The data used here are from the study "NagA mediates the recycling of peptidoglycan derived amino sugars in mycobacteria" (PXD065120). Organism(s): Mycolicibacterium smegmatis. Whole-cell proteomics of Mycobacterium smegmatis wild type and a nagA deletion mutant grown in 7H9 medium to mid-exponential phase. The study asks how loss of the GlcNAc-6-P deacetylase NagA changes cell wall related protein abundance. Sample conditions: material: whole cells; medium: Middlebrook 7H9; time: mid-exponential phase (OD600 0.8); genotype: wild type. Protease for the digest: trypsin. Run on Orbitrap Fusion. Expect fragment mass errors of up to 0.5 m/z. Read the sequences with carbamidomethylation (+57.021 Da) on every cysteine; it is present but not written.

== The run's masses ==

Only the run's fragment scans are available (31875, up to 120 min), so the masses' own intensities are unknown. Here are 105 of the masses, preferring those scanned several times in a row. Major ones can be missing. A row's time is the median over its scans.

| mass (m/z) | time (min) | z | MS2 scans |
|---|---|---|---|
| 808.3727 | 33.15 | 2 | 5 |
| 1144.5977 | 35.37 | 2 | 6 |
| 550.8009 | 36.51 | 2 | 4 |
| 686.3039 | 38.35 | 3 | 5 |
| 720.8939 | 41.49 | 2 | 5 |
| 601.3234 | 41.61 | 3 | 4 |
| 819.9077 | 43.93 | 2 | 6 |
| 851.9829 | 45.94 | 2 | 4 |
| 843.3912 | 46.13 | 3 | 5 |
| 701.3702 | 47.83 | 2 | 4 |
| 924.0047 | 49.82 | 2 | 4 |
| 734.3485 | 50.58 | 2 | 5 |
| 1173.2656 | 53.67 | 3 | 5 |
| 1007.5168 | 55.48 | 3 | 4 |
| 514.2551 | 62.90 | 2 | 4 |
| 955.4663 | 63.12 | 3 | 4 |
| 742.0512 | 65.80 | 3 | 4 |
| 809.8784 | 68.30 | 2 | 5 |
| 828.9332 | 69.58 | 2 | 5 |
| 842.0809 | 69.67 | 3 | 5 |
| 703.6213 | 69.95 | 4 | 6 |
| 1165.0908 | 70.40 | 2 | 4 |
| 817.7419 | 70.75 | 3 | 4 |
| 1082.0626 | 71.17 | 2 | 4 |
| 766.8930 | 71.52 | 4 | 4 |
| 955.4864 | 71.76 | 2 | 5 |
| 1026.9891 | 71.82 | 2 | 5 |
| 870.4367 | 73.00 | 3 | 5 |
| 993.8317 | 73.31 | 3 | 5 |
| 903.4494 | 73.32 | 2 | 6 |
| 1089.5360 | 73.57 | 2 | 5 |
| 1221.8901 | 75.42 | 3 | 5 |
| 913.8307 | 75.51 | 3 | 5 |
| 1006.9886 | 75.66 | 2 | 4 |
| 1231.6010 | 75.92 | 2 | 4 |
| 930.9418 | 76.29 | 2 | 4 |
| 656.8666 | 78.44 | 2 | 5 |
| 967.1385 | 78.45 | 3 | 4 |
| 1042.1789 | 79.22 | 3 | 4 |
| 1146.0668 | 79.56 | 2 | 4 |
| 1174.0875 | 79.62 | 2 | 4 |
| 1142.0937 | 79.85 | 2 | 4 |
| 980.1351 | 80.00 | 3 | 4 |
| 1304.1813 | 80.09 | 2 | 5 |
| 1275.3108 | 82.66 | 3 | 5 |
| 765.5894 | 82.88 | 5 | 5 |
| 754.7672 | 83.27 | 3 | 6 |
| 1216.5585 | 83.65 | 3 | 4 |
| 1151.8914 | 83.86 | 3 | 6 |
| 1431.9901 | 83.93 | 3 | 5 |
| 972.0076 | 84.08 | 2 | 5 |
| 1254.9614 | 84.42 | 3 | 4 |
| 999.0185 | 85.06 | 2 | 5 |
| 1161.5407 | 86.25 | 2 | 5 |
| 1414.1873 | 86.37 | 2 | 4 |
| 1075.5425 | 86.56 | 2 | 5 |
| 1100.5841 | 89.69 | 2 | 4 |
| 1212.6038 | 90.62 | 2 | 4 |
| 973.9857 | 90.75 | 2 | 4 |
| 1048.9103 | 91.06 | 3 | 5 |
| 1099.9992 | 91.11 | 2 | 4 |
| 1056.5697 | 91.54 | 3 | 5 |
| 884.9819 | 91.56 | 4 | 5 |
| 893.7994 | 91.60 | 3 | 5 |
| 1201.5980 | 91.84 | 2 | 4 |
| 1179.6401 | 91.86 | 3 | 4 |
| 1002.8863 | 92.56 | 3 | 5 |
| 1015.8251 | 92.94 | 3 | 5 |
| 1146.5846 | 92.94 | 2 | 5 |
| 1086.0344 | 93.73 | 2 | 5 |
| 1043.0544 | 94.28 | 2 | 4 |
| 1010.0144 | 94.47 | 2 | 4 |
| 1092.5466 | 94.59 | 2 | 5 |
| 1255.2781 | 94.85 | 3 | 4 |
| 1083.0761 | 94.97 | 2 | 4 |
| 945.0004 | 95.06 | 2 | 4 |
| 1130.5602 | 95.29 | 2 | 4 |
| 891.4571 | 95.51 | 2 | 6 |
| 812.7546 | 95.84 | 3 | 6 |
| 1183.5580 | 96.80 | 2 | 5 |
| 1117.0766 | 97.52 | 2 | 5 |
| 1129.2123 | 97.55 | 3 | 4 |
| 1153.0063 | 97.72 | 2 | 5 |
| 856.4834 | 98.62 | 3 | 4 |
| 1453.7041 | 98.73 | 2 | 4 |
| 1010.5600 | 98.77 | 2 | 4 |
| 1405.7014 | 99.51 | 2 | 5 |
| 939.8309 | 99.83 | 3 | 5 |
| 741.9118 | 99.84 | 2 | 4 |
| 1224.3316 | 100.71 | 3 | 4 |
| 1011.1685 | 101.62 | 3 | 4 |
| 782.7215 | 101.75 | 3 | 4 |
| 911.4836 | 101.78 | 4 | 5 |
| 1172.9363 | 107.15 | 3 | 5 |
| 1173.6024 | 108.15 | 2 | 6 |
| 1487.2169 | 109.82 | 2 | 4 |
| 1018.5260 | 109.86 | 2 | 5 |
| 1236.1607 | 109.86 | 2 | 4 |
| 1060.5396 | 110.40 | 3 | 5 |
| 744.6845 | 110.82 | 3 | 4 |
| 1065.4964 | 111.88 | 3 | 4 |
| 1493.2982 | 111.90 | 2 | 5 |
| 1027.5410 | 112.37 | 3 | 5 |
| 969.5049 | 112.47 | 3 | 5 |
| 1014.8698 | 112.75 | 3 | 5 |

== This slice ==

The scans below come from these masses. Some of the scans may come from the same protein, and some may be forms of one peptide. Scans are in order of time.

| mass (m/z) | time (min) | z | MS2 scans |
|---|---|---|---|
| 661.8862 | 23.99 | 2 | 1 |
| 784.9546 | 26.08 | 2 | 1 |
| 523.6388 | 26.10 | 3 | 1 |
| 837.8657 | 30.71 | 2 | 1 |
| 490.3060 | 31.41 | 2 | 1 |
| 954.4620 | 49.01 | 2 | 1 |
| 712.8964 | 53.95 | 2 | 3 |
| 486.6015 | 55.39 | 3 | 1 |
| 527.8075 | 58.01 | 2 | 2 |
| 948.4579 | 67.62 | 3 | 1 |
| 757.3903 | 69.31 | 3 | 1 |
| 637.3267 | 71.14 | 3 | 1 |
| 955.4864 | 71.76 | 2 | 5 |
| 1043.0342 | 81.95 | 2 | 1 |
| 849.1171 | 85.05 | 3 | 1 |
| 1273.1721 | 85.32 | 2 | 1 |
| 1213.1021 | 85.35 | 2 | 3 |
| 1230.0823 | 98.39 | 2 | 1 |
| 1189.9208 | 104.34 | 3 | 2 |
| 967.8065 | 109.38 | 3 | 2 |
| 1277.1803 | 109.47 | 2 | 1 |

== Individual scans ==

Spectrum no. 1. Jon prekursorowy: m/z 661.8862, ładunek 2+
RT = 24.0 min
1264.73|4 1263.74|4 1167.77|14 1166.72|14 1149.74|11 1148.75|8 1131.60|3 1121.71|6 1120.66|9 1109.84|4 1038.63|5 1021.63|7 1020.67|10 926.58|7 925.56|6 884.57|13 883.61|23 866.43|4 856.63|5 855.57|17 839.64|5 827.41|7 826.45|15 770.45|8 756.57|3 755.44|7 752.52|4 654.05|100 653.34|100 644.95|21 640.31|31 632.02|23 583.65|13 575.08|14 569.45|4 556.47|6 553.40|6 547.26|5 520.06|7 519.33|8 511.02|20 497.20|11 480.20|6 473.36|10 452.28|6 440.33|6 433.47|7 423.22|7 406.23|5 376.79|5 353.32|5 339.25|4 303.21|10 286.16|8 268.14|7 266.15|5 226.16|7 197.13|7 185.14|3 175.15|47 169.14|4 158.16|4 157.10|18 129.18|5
What each peak is: y1 +R 175.15 | y2 +Q 303.21 | y3 +H 440.33 | y4 +L 553.40 | y6 +TT 755.44 | y7 +A 826.45 | y8 +V 925.56 | y9 +L 1038.63 | y11 +GA 1166.72 | b5 497.20 | b8 +ATT 770.45 | b9 +L 883.61 | b10 +H 1020.67 | b11 +Q 1148.75 | y1-H2O 157.10 | y2-NH3 286.16 | y3-NH3 423.22 | y11-NH3 1149.74 | b2-NH3 197.13 | b3-NH3 268.14 | b5-NH3 480.20 | b8-H2O 752.52 | b11-NH3 1131.60 | a1 129.18 | a9 855.57 | a11 1120.66 | b10 2+ or y9-H2O 2+ 511.02 | b11 2+ or y11-H2O 2+ 575.08 | prec-H2O 2+ 653.34 | y6 M+1 756.57 | y7 M+1 827.41 | b9 M+1 884.57
Peptide matches:
1. RGALVATTLHQR - near certain
Source protein: Methyltransferase type 11 (MSMEI_4202, I7GD84)

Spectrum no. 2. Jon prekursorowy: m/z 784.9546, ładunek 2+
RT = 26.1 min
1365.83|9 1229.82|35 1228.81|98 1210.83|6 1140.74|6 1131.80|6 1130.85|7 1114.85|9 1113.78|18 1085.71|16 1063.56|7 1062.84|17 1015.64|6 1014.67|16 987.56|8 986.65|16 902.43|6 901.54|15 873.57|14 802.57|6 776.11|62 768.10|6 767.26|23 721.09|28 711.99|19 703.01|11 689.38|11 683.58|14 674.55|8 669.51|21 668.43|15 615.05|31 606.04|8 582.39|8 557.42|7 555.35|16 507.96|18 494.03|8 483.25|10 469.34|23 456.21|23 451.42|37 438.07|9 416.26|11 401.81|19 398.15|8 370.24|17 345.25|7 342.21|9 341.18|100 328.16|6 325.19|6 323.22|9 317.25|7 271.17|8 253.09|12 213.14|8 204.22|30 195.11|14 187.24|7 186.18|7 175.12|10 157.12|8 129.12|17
What each peak is: y2 +GK 204.22 | y3 +H 341.18 | y4 +D 456.21 | y5 +V 555.35 | y6 +I 668.43 | b7 689.38 | b7 2+ 345.25 | b8 +L 802.57 | b8 2+ 401.81 | b9 +V 901.54 | b9 2+ 451.42 | b10 +I 1014.67 | b10 2+ 507.96 | b11 +V 1113.78 | b13 +DH 1365.83 | b13 2+ 683.58 | b14 2+ +G 711.99 | y1-H2O 129.12 | y2-H2O 186.18 | y2-NH3 187.24 | a2 157.12 | a9 873.57 | a10 986.65 | a11 1085.71 | b3-H2O or y3-H2O 323.22 | y12-H2O 2+ or b12-H2O 2+ 606.04 | y12 2+ or b12 2+ 615.05 | y12 or b12 1228.81 | prec-H2O 2+ 776.11 | b9 M+1 902.43 | b10 M+1 1015.64 | b11 M+1 1114.85
Peptide matches:
1. AIRPGGHLVIVDHGK - near certain
Source protein: Methyltransferase type 11 (MSMEI_4202, I7GD84)

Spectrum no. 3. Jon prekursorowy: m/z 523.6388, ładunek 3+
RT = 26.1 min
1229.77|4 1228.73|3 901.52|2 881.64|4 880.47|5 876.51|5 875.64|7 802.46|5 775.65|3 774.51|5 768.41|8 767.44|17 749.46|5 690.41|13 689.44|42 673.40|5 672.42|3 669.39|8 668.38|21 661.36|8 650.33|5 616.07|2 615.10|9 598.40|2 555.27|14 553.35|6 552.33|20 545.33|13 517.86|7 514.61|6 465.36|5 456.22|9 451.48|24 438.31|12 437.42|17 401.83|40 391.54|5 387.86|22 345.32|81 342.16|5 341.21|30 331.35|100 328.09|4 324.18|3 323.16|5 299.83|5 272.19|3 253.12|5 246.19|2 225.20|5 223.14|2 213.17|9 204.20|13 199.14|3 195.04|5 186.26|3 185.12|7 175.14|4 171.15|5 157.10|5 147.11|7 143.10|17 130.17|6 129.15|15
Same neutral mass as scan 2, in a different charge state and at about the same time. Shared peaks include scan 2's b8, b8 2+, b9, b9 2+, y2, y4, y5 and y6.
What each peak is: y1 +K 147.11 | y2 +G 204.20 | y4 +DH 456.22 | y5 +V 555.27 | y6 +I 668.38 | y7 +V 767.44 | y8 +L 880.47 | b2 +AI 185.12 | b6 552.33 | b7 +H 689.44 | b7 2+ 345.32 | b8 +L 802.46 | b8 2+ 401.83 | b9 +V 901.52 | b9 2+ 451.48 | y1-H2O 129.15 | y6-H2O 650.33 | a2 157.10 | a7 661.36 | y3 or b3 341.21 | b12 2+ or y12 2+ 615.10 | b6 M+1 553.35 | y6 M+1 669.39 | b7 M+1 690.41 | y7 M+1 768.41
Peptide matches:
1. AIRPGGHLVIVDHGK - near certain
Source protein: Methyltransferase type 11 (MSMEI_4202, I7GD84)

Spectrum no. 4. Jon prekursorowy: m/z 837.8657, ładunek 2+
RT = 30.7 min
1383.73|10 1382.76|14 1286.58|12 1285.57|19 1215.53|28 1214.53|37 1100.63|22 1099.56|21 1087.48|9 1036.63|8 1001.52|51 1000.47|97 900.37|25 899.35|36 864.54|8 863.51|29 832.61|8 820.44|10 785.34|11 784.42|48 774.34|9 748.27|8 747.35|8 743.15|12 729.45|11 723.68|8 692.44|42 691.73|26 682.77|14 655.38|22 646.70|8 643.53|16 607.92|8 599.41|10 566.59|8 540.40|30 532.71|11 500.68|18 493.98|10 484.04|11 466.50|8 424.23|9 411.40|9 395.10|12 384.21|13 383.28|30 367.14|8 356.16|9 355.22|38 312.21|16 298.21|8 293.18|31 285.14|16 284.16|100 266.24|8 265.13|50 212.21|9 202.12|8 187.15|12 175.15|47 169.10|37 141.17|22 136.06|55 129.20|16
What each peak is: y1 +R 175.15 | y2 +H 312.21 | y3 +V 411.40 | y4 +E 540.40 | y5 +D 655.38 | y6 +E 784.42 | y7 +D 899.35 | y8 +T 1000.47 | y8 2+ 500.68 | y9 +V 1099.56 | y10 +D 1214.53 | y10 2+ 607.92 | y11 +A 1285.57 | y11 2+ 643.53 | y12 +P 1382.76 | b2 +YE 293.18 | y13-H2O 2+ 747.35 | a2 265.13 | y6 M+1 785.34 | y7 M+1 900.37 | y8 M+1 1001.52 | y10 M+1 1215.53 | y11 M+1 1286.58 | y12 M+1 1383.73
Peptide matches:
1. YEPADVTDEDEVHR - near certain
Source protein: Short-chain dehydrogenase/reductase SDR (MSMEI_5726, I7FLH0)

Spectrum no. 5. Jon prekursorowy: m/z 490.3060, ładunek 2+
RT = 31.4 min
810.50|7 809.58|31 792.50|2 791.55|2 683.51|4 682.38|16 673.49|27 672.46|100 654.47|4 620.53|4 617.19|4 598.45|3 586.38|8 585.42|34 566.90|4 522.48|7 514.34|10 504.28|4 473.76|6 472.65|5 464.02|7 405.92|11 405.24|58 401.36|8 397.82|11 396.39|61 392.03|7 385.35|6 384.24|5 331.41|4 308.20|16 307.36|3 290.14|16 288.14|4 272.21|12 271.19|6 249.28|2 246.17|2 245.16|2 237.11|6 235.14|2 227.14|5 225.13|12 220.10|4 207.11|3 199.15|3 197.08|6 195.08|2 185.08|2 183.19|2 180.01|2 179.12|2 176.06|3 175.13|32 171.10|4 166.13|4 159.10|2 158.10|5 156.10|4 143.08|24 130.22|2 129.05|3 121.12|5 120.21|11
What each peak is: y1 +R 175.13 | y2 +L 288.14 | y3 +L 401.36 | y4 +L 514.34 | y5 +A 585.42 | y6 +S 672.46 | y7 +H 809.58 | y7 2+ 405.24 | b2 +AV 171.10 | b3 +H 308.20 | y1-NH3 158.10 | y2-NH3 271.19 | y3-NH3 384.24 | y6-H2O 654.47 | y7-H2O 791.55 | y7-NH3 792.50 | y7-H2O 2+ 396.39 | b3-H2O 290.14 | a2 143.08 | y5 M+1 586.38 | y6 M+1 673.49 | y7 M+1 810.50
Peptide matches:
1. AVHSALLLR - near certain
Source protein: Methyltransferase type 11 (MSMEI_4202, I7GD84)

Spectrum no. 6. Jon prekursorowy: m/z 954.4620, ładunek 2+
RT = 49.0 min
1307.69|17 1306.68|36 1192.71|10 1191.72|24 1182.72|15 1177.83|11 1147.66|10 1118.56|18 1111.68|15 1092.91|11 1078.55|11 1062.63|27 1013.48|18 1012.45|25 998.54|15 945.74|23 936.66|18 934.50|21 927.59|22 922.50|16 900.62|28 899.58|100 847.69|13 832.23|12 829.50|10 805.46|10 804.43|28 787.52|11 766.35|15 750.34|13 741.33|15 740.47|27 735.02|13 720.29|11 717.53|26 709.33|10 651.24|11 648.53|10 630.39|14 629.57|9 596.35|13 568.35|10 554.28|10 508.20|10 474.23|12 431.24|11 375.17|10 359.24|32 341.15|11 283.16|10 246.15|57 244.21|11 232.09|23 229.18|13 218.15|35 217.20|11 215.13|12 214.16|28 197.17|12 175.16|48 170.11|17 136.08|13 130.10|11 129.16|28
What each peak is: y1 +R 175.16 | y3 +EA 375.17 | y6 +AAI 630.39 | y9 +PAT 899.58 | y10 +Y 1062.63 | y11 +E 1191.72 | y11 2+ 596.35 | y12 +D 1306.68 | b3 +NMI 359.24 | b4 +D 474.23 | b6 +KD 717.53 | b3-H2O 341.15 | a2 218.15 | a9 1078.55 | b2-NH3 or y2-NH3 229.18 | b2 or y2 246.15 | y15 2+ or b15 2+ 832.23 | prec-H2O 2+ 945.74 | imm(Y) 136.08 | y9 M+1 900.62 | y11 M+1 1192.71 | y12 M+1 1307.69
Peptide matches:
1. NMIDKDEYPATAAIEAR - near certain
Source protein: Glutamate decarboxylase (gadB, I7G5Y1)

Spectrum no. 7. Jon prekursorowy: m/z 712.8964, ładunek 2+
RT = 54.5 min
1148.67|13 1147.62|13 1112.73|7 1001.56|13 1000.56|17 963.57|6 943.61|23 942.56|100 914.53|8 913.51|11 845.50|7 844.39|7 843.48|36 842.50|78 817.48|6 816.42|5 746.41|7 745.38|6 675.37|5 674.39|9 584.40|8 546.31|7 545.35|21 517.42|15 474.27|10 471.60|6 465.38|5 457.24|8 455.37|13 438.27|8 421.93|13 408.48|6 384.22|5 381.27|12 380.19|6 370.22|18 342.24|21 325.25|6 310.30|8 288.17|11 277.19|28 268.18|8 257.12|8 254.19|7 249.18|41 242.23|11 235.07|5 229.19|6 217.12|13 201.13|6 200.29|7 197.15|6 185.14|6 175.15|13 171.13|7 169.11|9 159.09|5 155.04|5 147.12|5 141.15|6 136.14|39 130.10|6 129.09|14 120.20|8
What each peak is: y1 +R 175.15 | y5 517.42 | y7 +ND 746.41 | y9 +PV 942.56 | y11 +GI 1112.73 | b2 +LG 171.13 | b3 +A 242.23 | b5 +AG 370.22 | y2-NH3 229.19 | b6-H2O 465.38 | a6 455.37 | a5 or y3-NH3 342.24 | y9 M+1 943.61
Peptide matches:
1. LGAAGIPVNDASIAR - near certain
Source protein: Methyltransferase type 11 (MSMEI_4202, I7GD84)

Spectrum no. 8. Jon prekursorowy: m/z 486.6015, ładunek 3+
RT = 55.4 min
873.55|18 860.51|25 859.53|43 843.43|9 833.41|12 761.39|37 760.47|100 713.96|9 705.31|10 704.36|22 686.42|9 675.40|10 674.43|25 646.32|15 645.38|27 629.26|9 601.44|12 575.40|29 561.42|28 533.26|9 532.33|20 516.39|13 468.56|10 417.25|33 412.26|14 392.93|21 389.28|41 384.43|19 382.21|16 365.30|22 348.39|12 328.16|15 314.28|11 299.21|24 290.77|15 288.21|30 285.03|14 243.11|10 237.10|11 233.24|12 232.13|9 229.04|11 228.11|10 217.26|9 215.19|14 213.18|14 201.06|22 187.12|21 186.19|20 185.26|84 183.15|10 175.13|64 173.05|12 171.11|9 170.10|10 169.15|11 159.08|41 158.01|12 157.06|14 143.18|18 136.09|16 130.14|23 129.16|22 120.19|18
What each peak is: y1 +R 175.13 | y2 +L 288.21 | y3 +T 389.28 | y4 +W 575.40 | y5 +E 704.36 | y6 +E 833.41 | y6 2+ 417.25 | b2 +KV 228.11 | b3 +H 365.30 | b3 2+ 183.15 | imm(F) 120.19 | imm(W) 159.08 | y5 M+1 705.31
Peptide matches:
1. KVHFLEEWTLR - near certain
Source protein: Transcriptional regulator, TetR family (MSMEI_4044, I7G4G5)

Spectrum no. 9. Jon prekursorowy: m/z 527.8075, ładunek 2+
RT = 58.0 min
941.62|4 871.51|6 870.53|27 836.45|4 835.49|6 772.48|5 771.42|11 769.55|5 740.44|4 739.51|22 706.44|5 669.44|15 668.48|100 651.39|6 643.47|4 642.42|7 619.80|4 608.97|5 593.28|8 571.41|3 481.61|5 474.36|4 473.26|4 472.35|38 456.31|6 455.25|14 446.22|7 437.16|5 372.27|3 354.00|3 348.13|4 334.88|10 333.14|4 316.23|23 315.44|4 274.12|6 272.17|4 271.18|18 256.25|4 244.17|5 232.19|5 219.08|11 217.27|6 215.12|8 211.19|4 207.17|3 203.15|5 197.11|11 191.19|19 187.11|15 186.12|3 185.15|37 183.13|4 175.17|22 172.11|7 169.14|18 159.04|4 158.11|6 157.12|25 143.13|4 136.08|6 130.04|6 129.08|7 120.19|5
What each peak is: y1 +R 175.17 | y4 +PSL 472.35 | y5 +V 571.41 | y6 +P 668.48 | y6 2+ 334.88 | y7 +A 739.51 | y8 +M 870.53 | y9 +A 941.62 | b2 +LA 185.15 | b3 +M 316.23 | y2-NH3 271.18 | y4-NH3 455.25 | y6-NH3 651.39 | y1-H2O or a2 157.12 | y4 M+1 473.26 | y6 M+1 669.44 | y7 M+1 740.44 | y8 M+1 871.51
Peptide matches:
1. LAMAPVPSLR - near certain
Source protein: Glutamate decarboxylase (gadB, I7G5Y1)

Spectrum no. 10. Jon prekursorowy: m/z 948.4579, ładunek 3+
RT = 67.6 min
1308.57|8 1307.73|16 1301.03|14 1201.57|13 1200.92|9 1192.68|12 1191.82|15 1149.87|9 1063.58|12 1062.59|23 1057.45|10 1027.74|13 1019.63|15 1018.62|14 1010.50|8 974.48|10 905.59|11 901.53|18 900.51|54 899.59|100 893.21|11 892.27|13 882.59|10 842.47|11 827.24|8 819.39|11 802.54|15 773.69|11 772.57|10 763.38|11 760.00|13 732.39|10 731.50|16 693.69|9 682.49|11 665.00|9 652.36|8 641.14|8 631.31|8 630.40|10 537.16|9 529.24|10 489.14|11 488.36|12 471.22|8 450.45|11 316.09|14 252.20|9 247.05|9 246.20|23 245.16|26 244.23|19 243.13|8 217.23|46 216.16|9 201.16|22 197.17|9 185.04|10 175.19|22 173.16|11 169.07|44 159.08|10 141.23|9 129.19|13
Compared with scan 6, the neutral mass is about 935.44 Da heavier. The peaks in common include that scan's y1, y6, y9 and y10.
What each peak is: y1 +R 175.19 | y2 +A 246.20 | y4 +IE 488.36 | y6 +AA 630.40 | y7 +T 731.50 | y8 +A 802.54 | y9 +P 899.59 | y9 2+ 450.45 | y10 +Y 1062.59 | y18 2+ 1018.62 | y20 2+ +FD 1149.87 | b2 +LM 245.16 | b14 2+ 827.24 | a2 217.23 | b15-H2O 2+ or y9-NH3 882.59 | y9 M+1 900.51 | y10 M+1 1063.58
Peptide matches:
1. LMAETFDKNMIDKDEYPATAAIEAR - near certain
Source protein: Glutamate decarboxylase (gadB, I7G5Y1)

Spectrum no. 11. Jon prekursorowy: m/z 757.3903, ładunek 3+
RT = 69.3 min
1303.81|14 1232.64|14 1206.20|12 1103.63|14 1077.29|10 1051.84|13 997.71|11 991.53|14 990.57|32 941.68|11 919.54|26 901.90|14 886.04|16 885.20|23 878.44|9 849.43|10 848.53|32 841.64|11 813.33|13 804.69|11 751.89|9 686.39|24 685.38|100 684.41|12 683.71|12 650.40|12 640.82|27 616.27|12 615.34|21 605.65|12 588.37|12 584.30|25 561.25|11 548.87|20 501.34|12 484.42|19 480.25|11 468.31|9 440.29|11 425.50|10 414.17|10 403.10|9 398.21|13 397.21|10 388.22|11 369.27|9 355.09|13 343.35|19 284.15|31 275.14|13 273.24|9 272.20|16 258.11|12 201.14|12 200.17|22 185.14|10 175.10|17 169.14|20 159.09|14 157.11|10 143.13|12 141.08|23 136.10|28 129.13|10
What each peak is: y1 +R 175.10 | y4 +VQV 501.34 | y5 +S 588.37 | y6 +P 685.38 | y6 2+ 343.35 | y7 +Y 848.53 | y8 +A 919.54 | y9 +A 990.57 | y10 +L 1103.63 | y11 +E 1232.64 | y12 +A 1303.81 | y17 2+ 901.90 | y20 2+ +ADL 1051.84 | b2 +AP 169.14 | b4 +AD 355.09 | b5 +L 468.31 | b12 2+ 584.30 | b13 2+ +L 640.82 | y1-H2O 157.11 | b7-H2O 684.41 | a2 141.08 | a5 440.29 | b10 2+ or y4-NH3 484.42 | imm(Y) 136.10 | y6 M+1 686.39 | y7 M+1 849.43 | y9 M+1 991.53
Peptide matches:
1. APADLYAAGHAELAAYPSVQVR - near certain
Source protein: Methyltransferase type 11 (MSMEI_4202, I7GD84)

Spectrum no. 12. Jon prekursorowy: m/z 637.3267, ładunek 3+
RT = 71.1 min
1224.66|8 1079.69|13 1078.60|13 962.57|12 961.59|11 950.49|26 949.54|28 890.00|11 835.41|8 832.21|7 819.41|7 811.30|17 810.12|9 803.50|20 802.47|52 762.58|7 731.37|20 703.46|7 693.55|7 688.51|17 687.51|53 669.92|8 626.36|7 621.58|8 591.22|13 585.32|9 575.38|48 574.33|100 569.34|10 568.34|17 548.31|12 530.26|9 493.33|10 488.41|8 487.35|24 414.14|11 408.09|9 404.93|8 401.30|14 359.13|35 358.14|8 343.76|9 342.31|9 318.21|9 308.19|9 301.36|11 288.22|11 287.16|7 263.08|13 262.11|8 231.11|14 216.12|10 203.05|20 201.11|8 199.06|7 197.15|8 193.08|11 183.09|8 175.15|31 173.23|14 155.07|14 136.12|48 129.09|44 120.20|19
What each peak is: y1 +R 175.15 | y2 +L 288.22 | y3 +A 359.13 | y4 +Q 487.35 | y5 +S 574.33 | y6 +I 687.51 | y7 +D 802.47 | y8 +F 949.54 | y9 +E 1078.60 | b4 414.14 | b6 +PG 568.34 | b7 +Y 731.37 | b9 +TE 961.59 | y16-H2O 2+ 890.00 | b5-H2O 493.33 | imm(F) 120.20 | imm(Y) 136.12 | y4 M+1 488.41 | y5 M+1 575.38 | y6 M+1 688.51 | y7 M+1 803.50
Peptide matches:
1. LKGDPGYTEFDISQALR - near certain
Source protein: Glutamate decarboxylase (gadB, I7G5Y1)

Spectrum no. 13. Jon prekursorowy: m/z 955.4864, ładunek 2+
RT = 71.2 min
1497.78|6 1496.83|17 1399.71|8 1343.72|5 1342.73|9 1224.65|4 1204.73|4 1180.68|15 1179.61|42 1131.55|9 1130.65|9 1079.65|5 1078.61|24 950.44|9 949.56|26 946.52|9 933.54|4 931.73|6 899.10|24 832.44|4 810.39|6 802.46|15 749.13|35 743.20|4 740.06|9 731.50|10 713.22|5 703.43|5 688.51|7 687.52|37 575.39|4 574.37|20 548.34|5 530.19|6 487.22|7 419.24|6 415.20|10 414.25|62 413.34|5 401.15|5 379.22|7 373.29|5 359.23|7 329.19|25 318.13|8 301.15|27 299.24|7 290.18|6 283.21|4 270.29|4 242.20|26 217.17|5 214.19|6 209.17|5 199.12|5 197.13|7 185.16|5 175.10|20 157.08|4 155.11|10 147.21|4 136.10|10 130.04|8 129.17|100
The same neutral mass as scan 12, at another charge and at about the same time. Recurring here: scan 12's y1, y3, y4, y5, y6, y7, y8 and y9.
What each peak is: y1 +R 175.10 | y3 +AL 359.23 | y4 +Q 487.22 | y5 +S 574.37 | y6 +I 687.52 | y7 +D 802.46 | y8 +F 949.56 | y9 +E 1078.61 | y10 +T 1179.61 | y11 +Y 1342.73 | y12 +G 1399.71 | y13 +P 1496.83 | y13 2+ 749.13 | y16 2+ +KGD 899.10 | b2 +LK 242.20 | b3 +G 299.24 | b4 +D 414.25 | b7 +PGY 731.50 | b8 +T 832.44 | y1-H2O 157.08 | y2-H2O 270.29 | y13-H2O 2+ 740.06 | a2 214.19 | a7 703.43 | a9 933.54 | prec-H2O 2+ 946.52 | imm(Y) 136.10 | b4 M+1 415.20 | y5 M+1 575.39 | y6 M+1 688.51 | y8 M+1 950.44 | y9 M+1 1079.65 | y10 M+1 1180.68 | y11 M+1 1343.72 | y13 M+1 1497.78
Peptide matches:
1. LKGDPGYTEFDISQALR - near certain
Source protein: Glutamate decarboxylase (gadB, I7G5Y1)

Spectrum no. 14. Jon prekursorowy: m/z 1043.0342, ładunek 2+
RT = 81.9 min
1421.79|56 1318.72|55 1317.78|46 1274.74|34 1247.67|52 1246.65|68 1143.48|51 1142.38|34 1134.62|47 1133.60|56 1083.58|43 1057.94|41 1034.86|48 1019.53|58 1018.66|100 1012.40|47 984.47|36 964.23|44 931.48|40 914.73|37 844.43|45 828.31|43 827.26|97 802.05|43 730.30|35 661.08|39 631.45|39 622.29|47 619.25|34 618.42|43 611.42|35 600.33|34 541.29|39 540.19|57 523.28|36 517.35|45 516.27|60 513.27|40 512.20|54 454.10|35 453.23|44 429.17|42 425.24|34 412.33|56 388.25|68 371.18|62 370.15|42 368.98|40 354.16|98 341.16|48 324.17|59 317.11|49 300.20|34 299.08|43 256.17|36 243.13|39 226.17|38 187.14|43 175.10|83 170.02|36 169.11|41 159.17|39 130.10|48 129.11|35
What each peak is: y1 +R 175.10 | y4 +EVL 516.27 | y5 +D 631.45 | y6 +V 730.30 | y7 +P 827.26 | y9 +GQ 1012.40 | y10 +A 1083.58 | y14 1421.79 | y18 2+ 964.23 | b2 +AS 159.17 | b4 +QT 388.25 | y7 M+1 828.31
Peptide matches:
1. ASQTFEPAGLAGQPVDEVLR - near certain
Source protein: Transcriptional regulator, TetR family (MSMEI_4044, I7G4G5)

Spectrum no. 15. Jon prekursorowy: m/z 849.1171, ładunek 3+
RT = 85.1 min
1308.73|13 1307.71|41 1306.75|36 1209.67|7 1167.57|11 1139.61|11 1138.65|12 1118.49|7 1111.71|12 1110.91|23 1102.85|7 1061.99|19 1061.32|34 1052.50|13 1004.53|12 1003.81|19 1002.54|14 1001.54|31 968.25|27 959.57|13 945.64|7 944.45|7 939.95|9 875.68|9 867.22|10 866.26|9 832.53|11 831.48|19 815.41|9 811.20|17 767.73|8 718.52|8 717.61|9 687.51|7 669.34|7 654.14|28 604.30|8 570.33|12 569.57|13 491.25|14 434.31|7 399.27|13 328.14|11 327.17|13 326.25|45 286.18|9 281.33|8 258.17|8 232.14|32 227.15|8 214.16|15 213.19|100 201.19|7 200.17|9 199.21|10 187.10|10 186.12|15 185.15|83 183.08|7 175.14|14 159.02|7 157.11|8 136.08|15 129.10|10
What each peak is: y1 +R 175.14 | y2 +G 232.14 | y4 +SD 434.31 | y5 +G 491.25 | y6 +L 604.30 | y9 +GGL 831.48 | y10 +I 944.45 | y11 +G 1001.54 | y12 +H 1138.65 | y13 +A 1209.67 | y14 +P 1306.75 | y14 2+ 654.14 | y16 2+ +NL 767.73 | y17 2+ +S 811.20 | y19 2+ +EQ 939.95 | y20 2+ +G 968.25 | y21 2+ +A 1003.81 | y22 2+ +D 1061.32 | y23 2+ +V 1110.91 | y24 2+ +L 1167.57 | b2 +VL 213.19 | b3 +L 326.25 | b8 2+ 399.27 | y1-H2O 157.11 | a2 185.15 | y9 M+1 832.53 | y11 M+1 1002.54 | y12 M+1 1139.61
Peptide matches:
1. VLLVDAGEQSNLPAHGIGGLLGSDGR - near certain
Source protein: Methyltransferase type 11 (MSMEI_4202, I7GD84)

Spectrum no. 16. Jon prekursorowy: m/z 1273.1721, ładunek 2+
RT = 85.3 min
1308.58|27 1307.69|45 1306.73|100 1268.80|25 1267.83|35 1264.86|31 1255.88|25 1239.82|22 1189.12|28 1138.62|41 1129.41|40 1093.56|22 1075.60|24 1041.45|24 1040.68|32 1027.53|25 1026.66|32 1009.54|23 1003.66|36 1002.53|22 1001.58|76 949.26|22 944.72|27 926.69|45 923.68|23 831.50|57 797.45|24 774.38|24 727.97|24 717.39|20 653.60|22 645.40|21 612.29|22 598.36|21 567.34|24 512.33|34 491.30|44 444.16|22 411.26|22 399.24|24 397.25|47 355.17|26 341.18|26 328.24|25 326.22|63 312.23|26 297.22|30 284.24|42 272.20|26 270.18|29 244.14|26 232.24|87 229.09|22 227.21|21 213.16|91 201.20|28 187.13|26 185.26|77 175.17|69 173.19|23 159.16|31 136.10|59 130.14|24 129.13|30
The same neutral mass as scan 15, in a different charge state and at about the same time. The peaks in common include that scan's y1, y2, y5, y9, y11, y12, y14 and y21 2+.
What each peak is: y1 +R 175.17 | y2 +G 232.24 | y5 +GSD 491.30 | y7 +LL 717.39 | y8 +G 774.38 | y9 +G 831.50 | y11 +GI 1001.58 | y12 +H 1138.62 | y14 +PA 1306.73 | y21 2+ 1003.66 | b2 +VL 213.16 | b3 +L 326.22 | b8 797.45 | b12 1239.82 | a2 185.26 | a5 512.33 | y11 M+1 1002.53 | y14 M+1 1307.69
Peptide matches:
1. VLLVDAGEQSNLPAHGIGGLLGSDGR - near certain
Source protein: Methyltransferase type 11 (MSMEI_4202, I7GD84)

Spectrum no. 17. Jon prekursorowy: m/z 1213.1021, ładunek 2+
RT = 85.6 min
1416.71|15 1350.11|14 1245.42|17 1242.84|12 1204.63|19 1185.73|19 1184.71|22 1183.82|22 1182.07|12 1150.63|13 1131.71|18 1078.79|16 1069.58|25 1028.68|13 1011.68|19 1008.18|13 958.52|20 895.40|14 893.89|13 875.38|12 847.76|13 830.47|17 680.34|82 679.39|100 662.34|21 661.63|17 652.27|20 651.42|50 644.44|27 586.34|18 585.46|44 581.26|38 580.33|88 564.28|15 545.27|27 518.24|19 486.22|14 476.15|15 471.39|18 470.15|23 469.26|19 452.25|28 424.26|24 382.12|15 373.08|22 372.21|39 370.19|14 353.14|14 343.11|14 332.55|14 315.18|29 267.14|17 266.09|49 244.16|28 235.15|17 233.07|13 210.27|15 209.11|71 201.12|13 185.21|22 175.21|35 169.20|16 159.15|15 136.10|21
What each peak is: y1 +R 175.21 | y5 585.46 | y11 1183.82 | b2 +AH 209.11 | b3 +G 266.09 | b4 +W 452.25 | b5 +Q 580.33 | b6 +V 679.39 | b6-NH3 662.34 | b8-NH3 830.47 | a4 424.26 | a6 651.42 | y10-NH3 or b20 2+ 1069.58 | imm(Y) 136.10 | imm(W) 159.15 | b5 M+1 581.26 | y5 M+1 586.34
Peptide matches:
1. AHGWQVPAYTMPEGAEDVVVLR - near certain
Source protein: Glutamate decarboxylase (gadB, I7G5Y1)

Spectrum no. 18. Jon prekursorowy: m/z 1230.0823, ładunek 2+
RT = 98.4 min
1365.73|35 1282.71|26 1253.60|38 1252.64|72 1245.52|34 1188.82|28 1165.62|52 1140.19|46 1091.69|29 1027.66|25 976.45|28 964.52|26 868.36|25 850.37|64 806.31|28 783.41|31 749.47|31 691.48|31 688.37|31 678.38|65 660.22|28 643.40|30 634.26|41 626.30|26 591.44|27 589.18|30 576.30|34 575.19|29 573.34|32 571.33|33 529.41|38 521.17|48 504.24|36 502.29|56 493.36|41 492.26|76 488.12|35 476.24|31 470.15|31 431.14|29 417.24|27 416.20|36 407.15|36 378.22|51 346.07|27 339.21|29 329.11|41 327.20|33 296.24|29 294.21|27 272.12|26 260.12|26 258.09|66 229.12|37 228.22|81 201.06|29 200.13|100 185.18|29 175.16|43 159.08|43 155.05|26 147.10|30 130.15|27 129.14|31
What each peak is: y1 +K 147.10 | y5 576.30 | y6 +D 691.48 | y7 +D 806.31 | y9 +GL 976.45 | y10 +D 1091.69 | y11 +P 1188.82 | y12 +G 1245.52 | b2 +AW 258.09 | b5 +SDD 575.19 | b6 +I 688.37 | y1-H2O 129.14 | b3-H2O 327.20 | b8-H2O 868.36 | a6 660.22 | imm(W) 159.08
Peptide matches:
1. AWSDDIVVLTNGPDGLDDAQTEK - near certain
Source protein: Methyltransferase type 11 (MSMEI_4202, I7GD84)

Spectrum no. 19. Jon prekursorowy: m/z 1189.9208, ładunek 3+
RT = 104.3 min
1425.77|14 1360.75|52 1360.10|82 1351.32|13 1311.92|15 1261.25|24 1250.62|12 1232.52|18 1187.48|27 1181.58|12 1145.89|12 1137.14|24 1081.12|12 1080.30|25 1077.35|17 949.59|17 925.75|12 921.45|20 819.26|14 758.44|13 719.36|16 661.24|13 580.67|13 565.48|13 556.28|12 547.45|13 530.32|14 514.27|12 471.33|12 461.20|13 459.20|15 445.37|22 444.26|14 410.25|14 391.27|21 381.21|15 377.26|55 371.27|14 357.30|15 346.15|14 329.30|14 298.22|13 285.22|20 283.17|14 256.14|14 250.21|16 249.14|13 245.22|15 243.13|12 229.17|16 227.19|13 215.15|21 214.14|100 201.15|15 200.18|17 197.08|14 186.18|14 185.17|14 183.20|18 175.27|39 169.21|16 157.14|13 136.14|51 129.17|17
What each peak is: y1 +R 175.27 | y16 2+ 949.59 | y18 2+ +NF 1080.30 | y19 3+ +L 758.44 | y20 2+ +T 1187.48 | y23 2+ +PTF 1360.10 | b2 +VN 214.14 | b3 +Y 377.26 | b5 +LG 547.45 | b7 +GD 719.36 | y1-H2O 157.14 | b2-NH3 197.08 | b5-NH3 530.32 | imm(Y) 136.14
Peptide matches:
1. VNYLGGDMPTFTLNFSRPGNQVVGQYYNFLR - very likely
Source protein: Glutamate decarboxylase (gadB, I7G5Y1)

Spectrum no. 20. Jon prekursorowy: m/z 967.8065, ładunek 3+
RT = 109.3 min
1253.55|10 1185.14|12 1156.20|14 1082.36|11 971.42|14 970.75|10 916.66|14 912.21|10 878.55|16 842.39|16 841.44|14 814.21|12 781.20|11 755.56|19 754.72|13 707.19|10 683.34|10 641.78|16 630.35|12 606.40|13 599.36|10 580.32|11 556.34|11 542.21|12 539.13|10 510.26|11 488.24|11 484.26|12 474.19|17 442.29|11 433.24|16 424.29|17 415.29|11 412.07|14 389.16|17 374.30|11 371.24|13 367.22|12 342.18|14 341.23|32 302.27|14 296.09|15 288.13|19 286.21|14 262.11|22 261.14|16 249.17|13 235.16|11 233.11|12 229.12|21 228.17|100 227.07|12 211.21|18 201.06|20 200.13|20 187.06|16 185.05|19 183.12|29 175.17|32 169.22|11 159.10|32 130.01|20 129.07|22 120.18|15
What each peak is: y2 +DK 262.11 | y4 +TF 510.26 | y7 +MAE 841.44 | y9 +KL 1082.36 | y10 2+ +E 606.40 | y16 2+ 971.42 | b2 +LN 228.17 | b3 +L 341.23 | y1-H2O 129.07 | b2-NH3 211.21 | b8-H2O 842.39 | a2 200.13 | y14 3+ or y9 2+ 542.21 | imm(F) 120.18 | imm(W) 159.10
Peptide matches:
1. LNLATFVTTWMDPEAEKLMAETFDK - very likely
Source protein: Glutamate decarboxylase (gadB, I7G5Y1)

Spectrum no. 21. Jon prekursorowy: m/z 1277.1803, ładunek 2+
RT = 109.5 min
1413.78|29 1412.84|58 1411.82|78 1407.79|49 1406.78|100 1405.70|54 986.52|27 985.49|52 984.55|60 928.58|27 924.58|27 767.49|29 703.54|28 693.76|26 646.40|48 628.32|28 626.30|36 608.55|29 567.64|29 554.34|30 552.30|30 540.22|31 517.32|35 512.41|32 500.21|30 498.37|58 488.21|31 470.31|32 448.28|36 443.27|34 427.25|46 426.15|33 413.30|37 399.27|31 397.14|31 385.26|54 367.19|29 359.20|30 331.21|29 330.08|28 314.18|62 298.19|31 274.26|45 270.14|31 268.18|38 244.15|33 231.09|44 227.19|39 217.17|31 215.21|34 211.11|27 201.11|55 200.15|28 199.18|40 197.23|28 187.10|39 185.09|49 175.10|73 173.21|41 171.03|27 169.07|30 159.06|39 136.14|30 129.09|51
What each peak is: y1 +R 175.10 | y9 984.55 | y13 1405.70 | y13 2+ 703.54 | b2 +TV 201.11 | b3 +L 314.18 | b4 +L 427.25 | b5 +A 498.37 | b7 +AG 626.30 | a2 173.21 | a4 399.27 | a5 470.31 | imm(Y) 136.14 | imm(W) 159.06
Peptide matches:
1. TVLLAAGMDYLPPNIPGLGELWGR - very likely
Source protein: Methyltransferase type 11 (MSMEI_4202, I7GD84)

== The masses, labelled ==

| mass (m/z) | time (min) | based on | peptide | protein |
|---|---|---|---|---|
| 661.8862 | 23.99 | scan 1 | RGALVATTLHQR | Methyltransferase type 11 (I7GD84) |
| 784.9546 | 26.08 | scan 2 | AIRPGGHLVIVDHGK | Methyltransferase type 11 (I7GD84) |
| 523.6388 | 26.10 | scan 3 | AIRPGGHLVIVDHGK | Methyltransferase type 11 (I7GD84) |
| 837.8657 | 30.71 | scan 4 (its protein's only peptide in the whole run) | YEPADVTDEDEVHR | Short-chain dehydrogenase/reductase SDR (I7FLH0) (rests on one peptide) |
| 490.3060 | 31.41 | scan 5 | AVHSALLLR | Methyltransferase type 11 (I7GD84) |
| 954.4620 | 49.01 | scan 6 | NMIDKDEYPATAAIEAR | gadB |
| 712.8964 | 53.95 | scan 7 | LGAAGIPVNDASIAR | Methyltransferase type 11 (I7GD84) |
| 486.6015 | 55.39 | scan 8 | KVHFLEEWTLR | Transcriptional regulator, TetR family (I7G4G5) |
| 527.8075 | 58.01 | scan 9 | LAMAPVPSLR | gadB |
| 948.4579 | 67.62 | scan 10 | LMAETFDKNMIDKDEYPATAAIEAR | gadB |
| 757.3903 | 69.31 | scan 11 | APADLYAAGHAELAAYPSVQVR | Methyltransferase type 11 (I7GD84) |
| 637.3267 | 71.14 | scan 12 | LKGDPGYTEFDISQALR | gadB |
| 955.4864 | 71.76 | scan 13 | LKGDPGYTEFDISQALR | gadB |
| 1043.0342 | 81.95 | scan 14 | ASQTFEPAGLAGQPVDEVLR | Transcriptional regulator, TetR family (I7G4G5) |
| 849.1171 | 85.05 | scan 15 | VLLVDAGEQSNLPAHGIGGLLGSDGR | Methyltransferase type 11 (I7GD84) |
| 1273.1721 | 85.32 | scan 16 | VLLVDAGEQSNLPAHGIGGLLGSDGR | Methyltransferase type 11 (I7GD84) |
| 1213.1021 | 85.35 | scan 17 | AHGWQVPAYTMPEGAEDVVVLR | gadB |
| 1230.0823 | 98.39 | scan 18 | AWSDDIVVLTNGPDGLDDAQTEK | Methyltransferase type 11 (I7GD84) |
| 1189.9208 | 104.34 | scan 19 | VNYLGGDMPTFTLNFSRPGNQVVGQYYNFLR | gadB |
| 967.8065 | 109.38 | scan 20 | LNLATFVTTWMDPEAEKLMAETFDK | gadB |
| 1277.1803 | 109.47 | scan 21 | TVLLAAGMDYLPPNIPGLGELWGR | Methyltransferase type 11 (I7GD84) |

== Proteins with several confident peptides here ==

- Scans 1, 2, 3, 5, 7, 11, 15, 16, 18 and 21: 8 peptides of Methyltransferase type 11 (MSMEI_4202, I7GD84). These scans cover residues 31-78, 103-126, 153-199, 221-232 and 440-454 of its 518 residues.
- Scans 6, 9, 10, 12, 13, 17, 19 and 20: 7 peptides of Glutamate decarboxylase (gadB, I7G5Y1). These scans cover residues 27-36, 63-104, 310-340 and 386-424 of its 467 residues.
- Scans 8 and 14: 2 peptides of Transcriptional regulator, TetR family (MSMEI_4044, I7G4G5). These scans cover residues 90-100 and 105-124 of its 233 residues.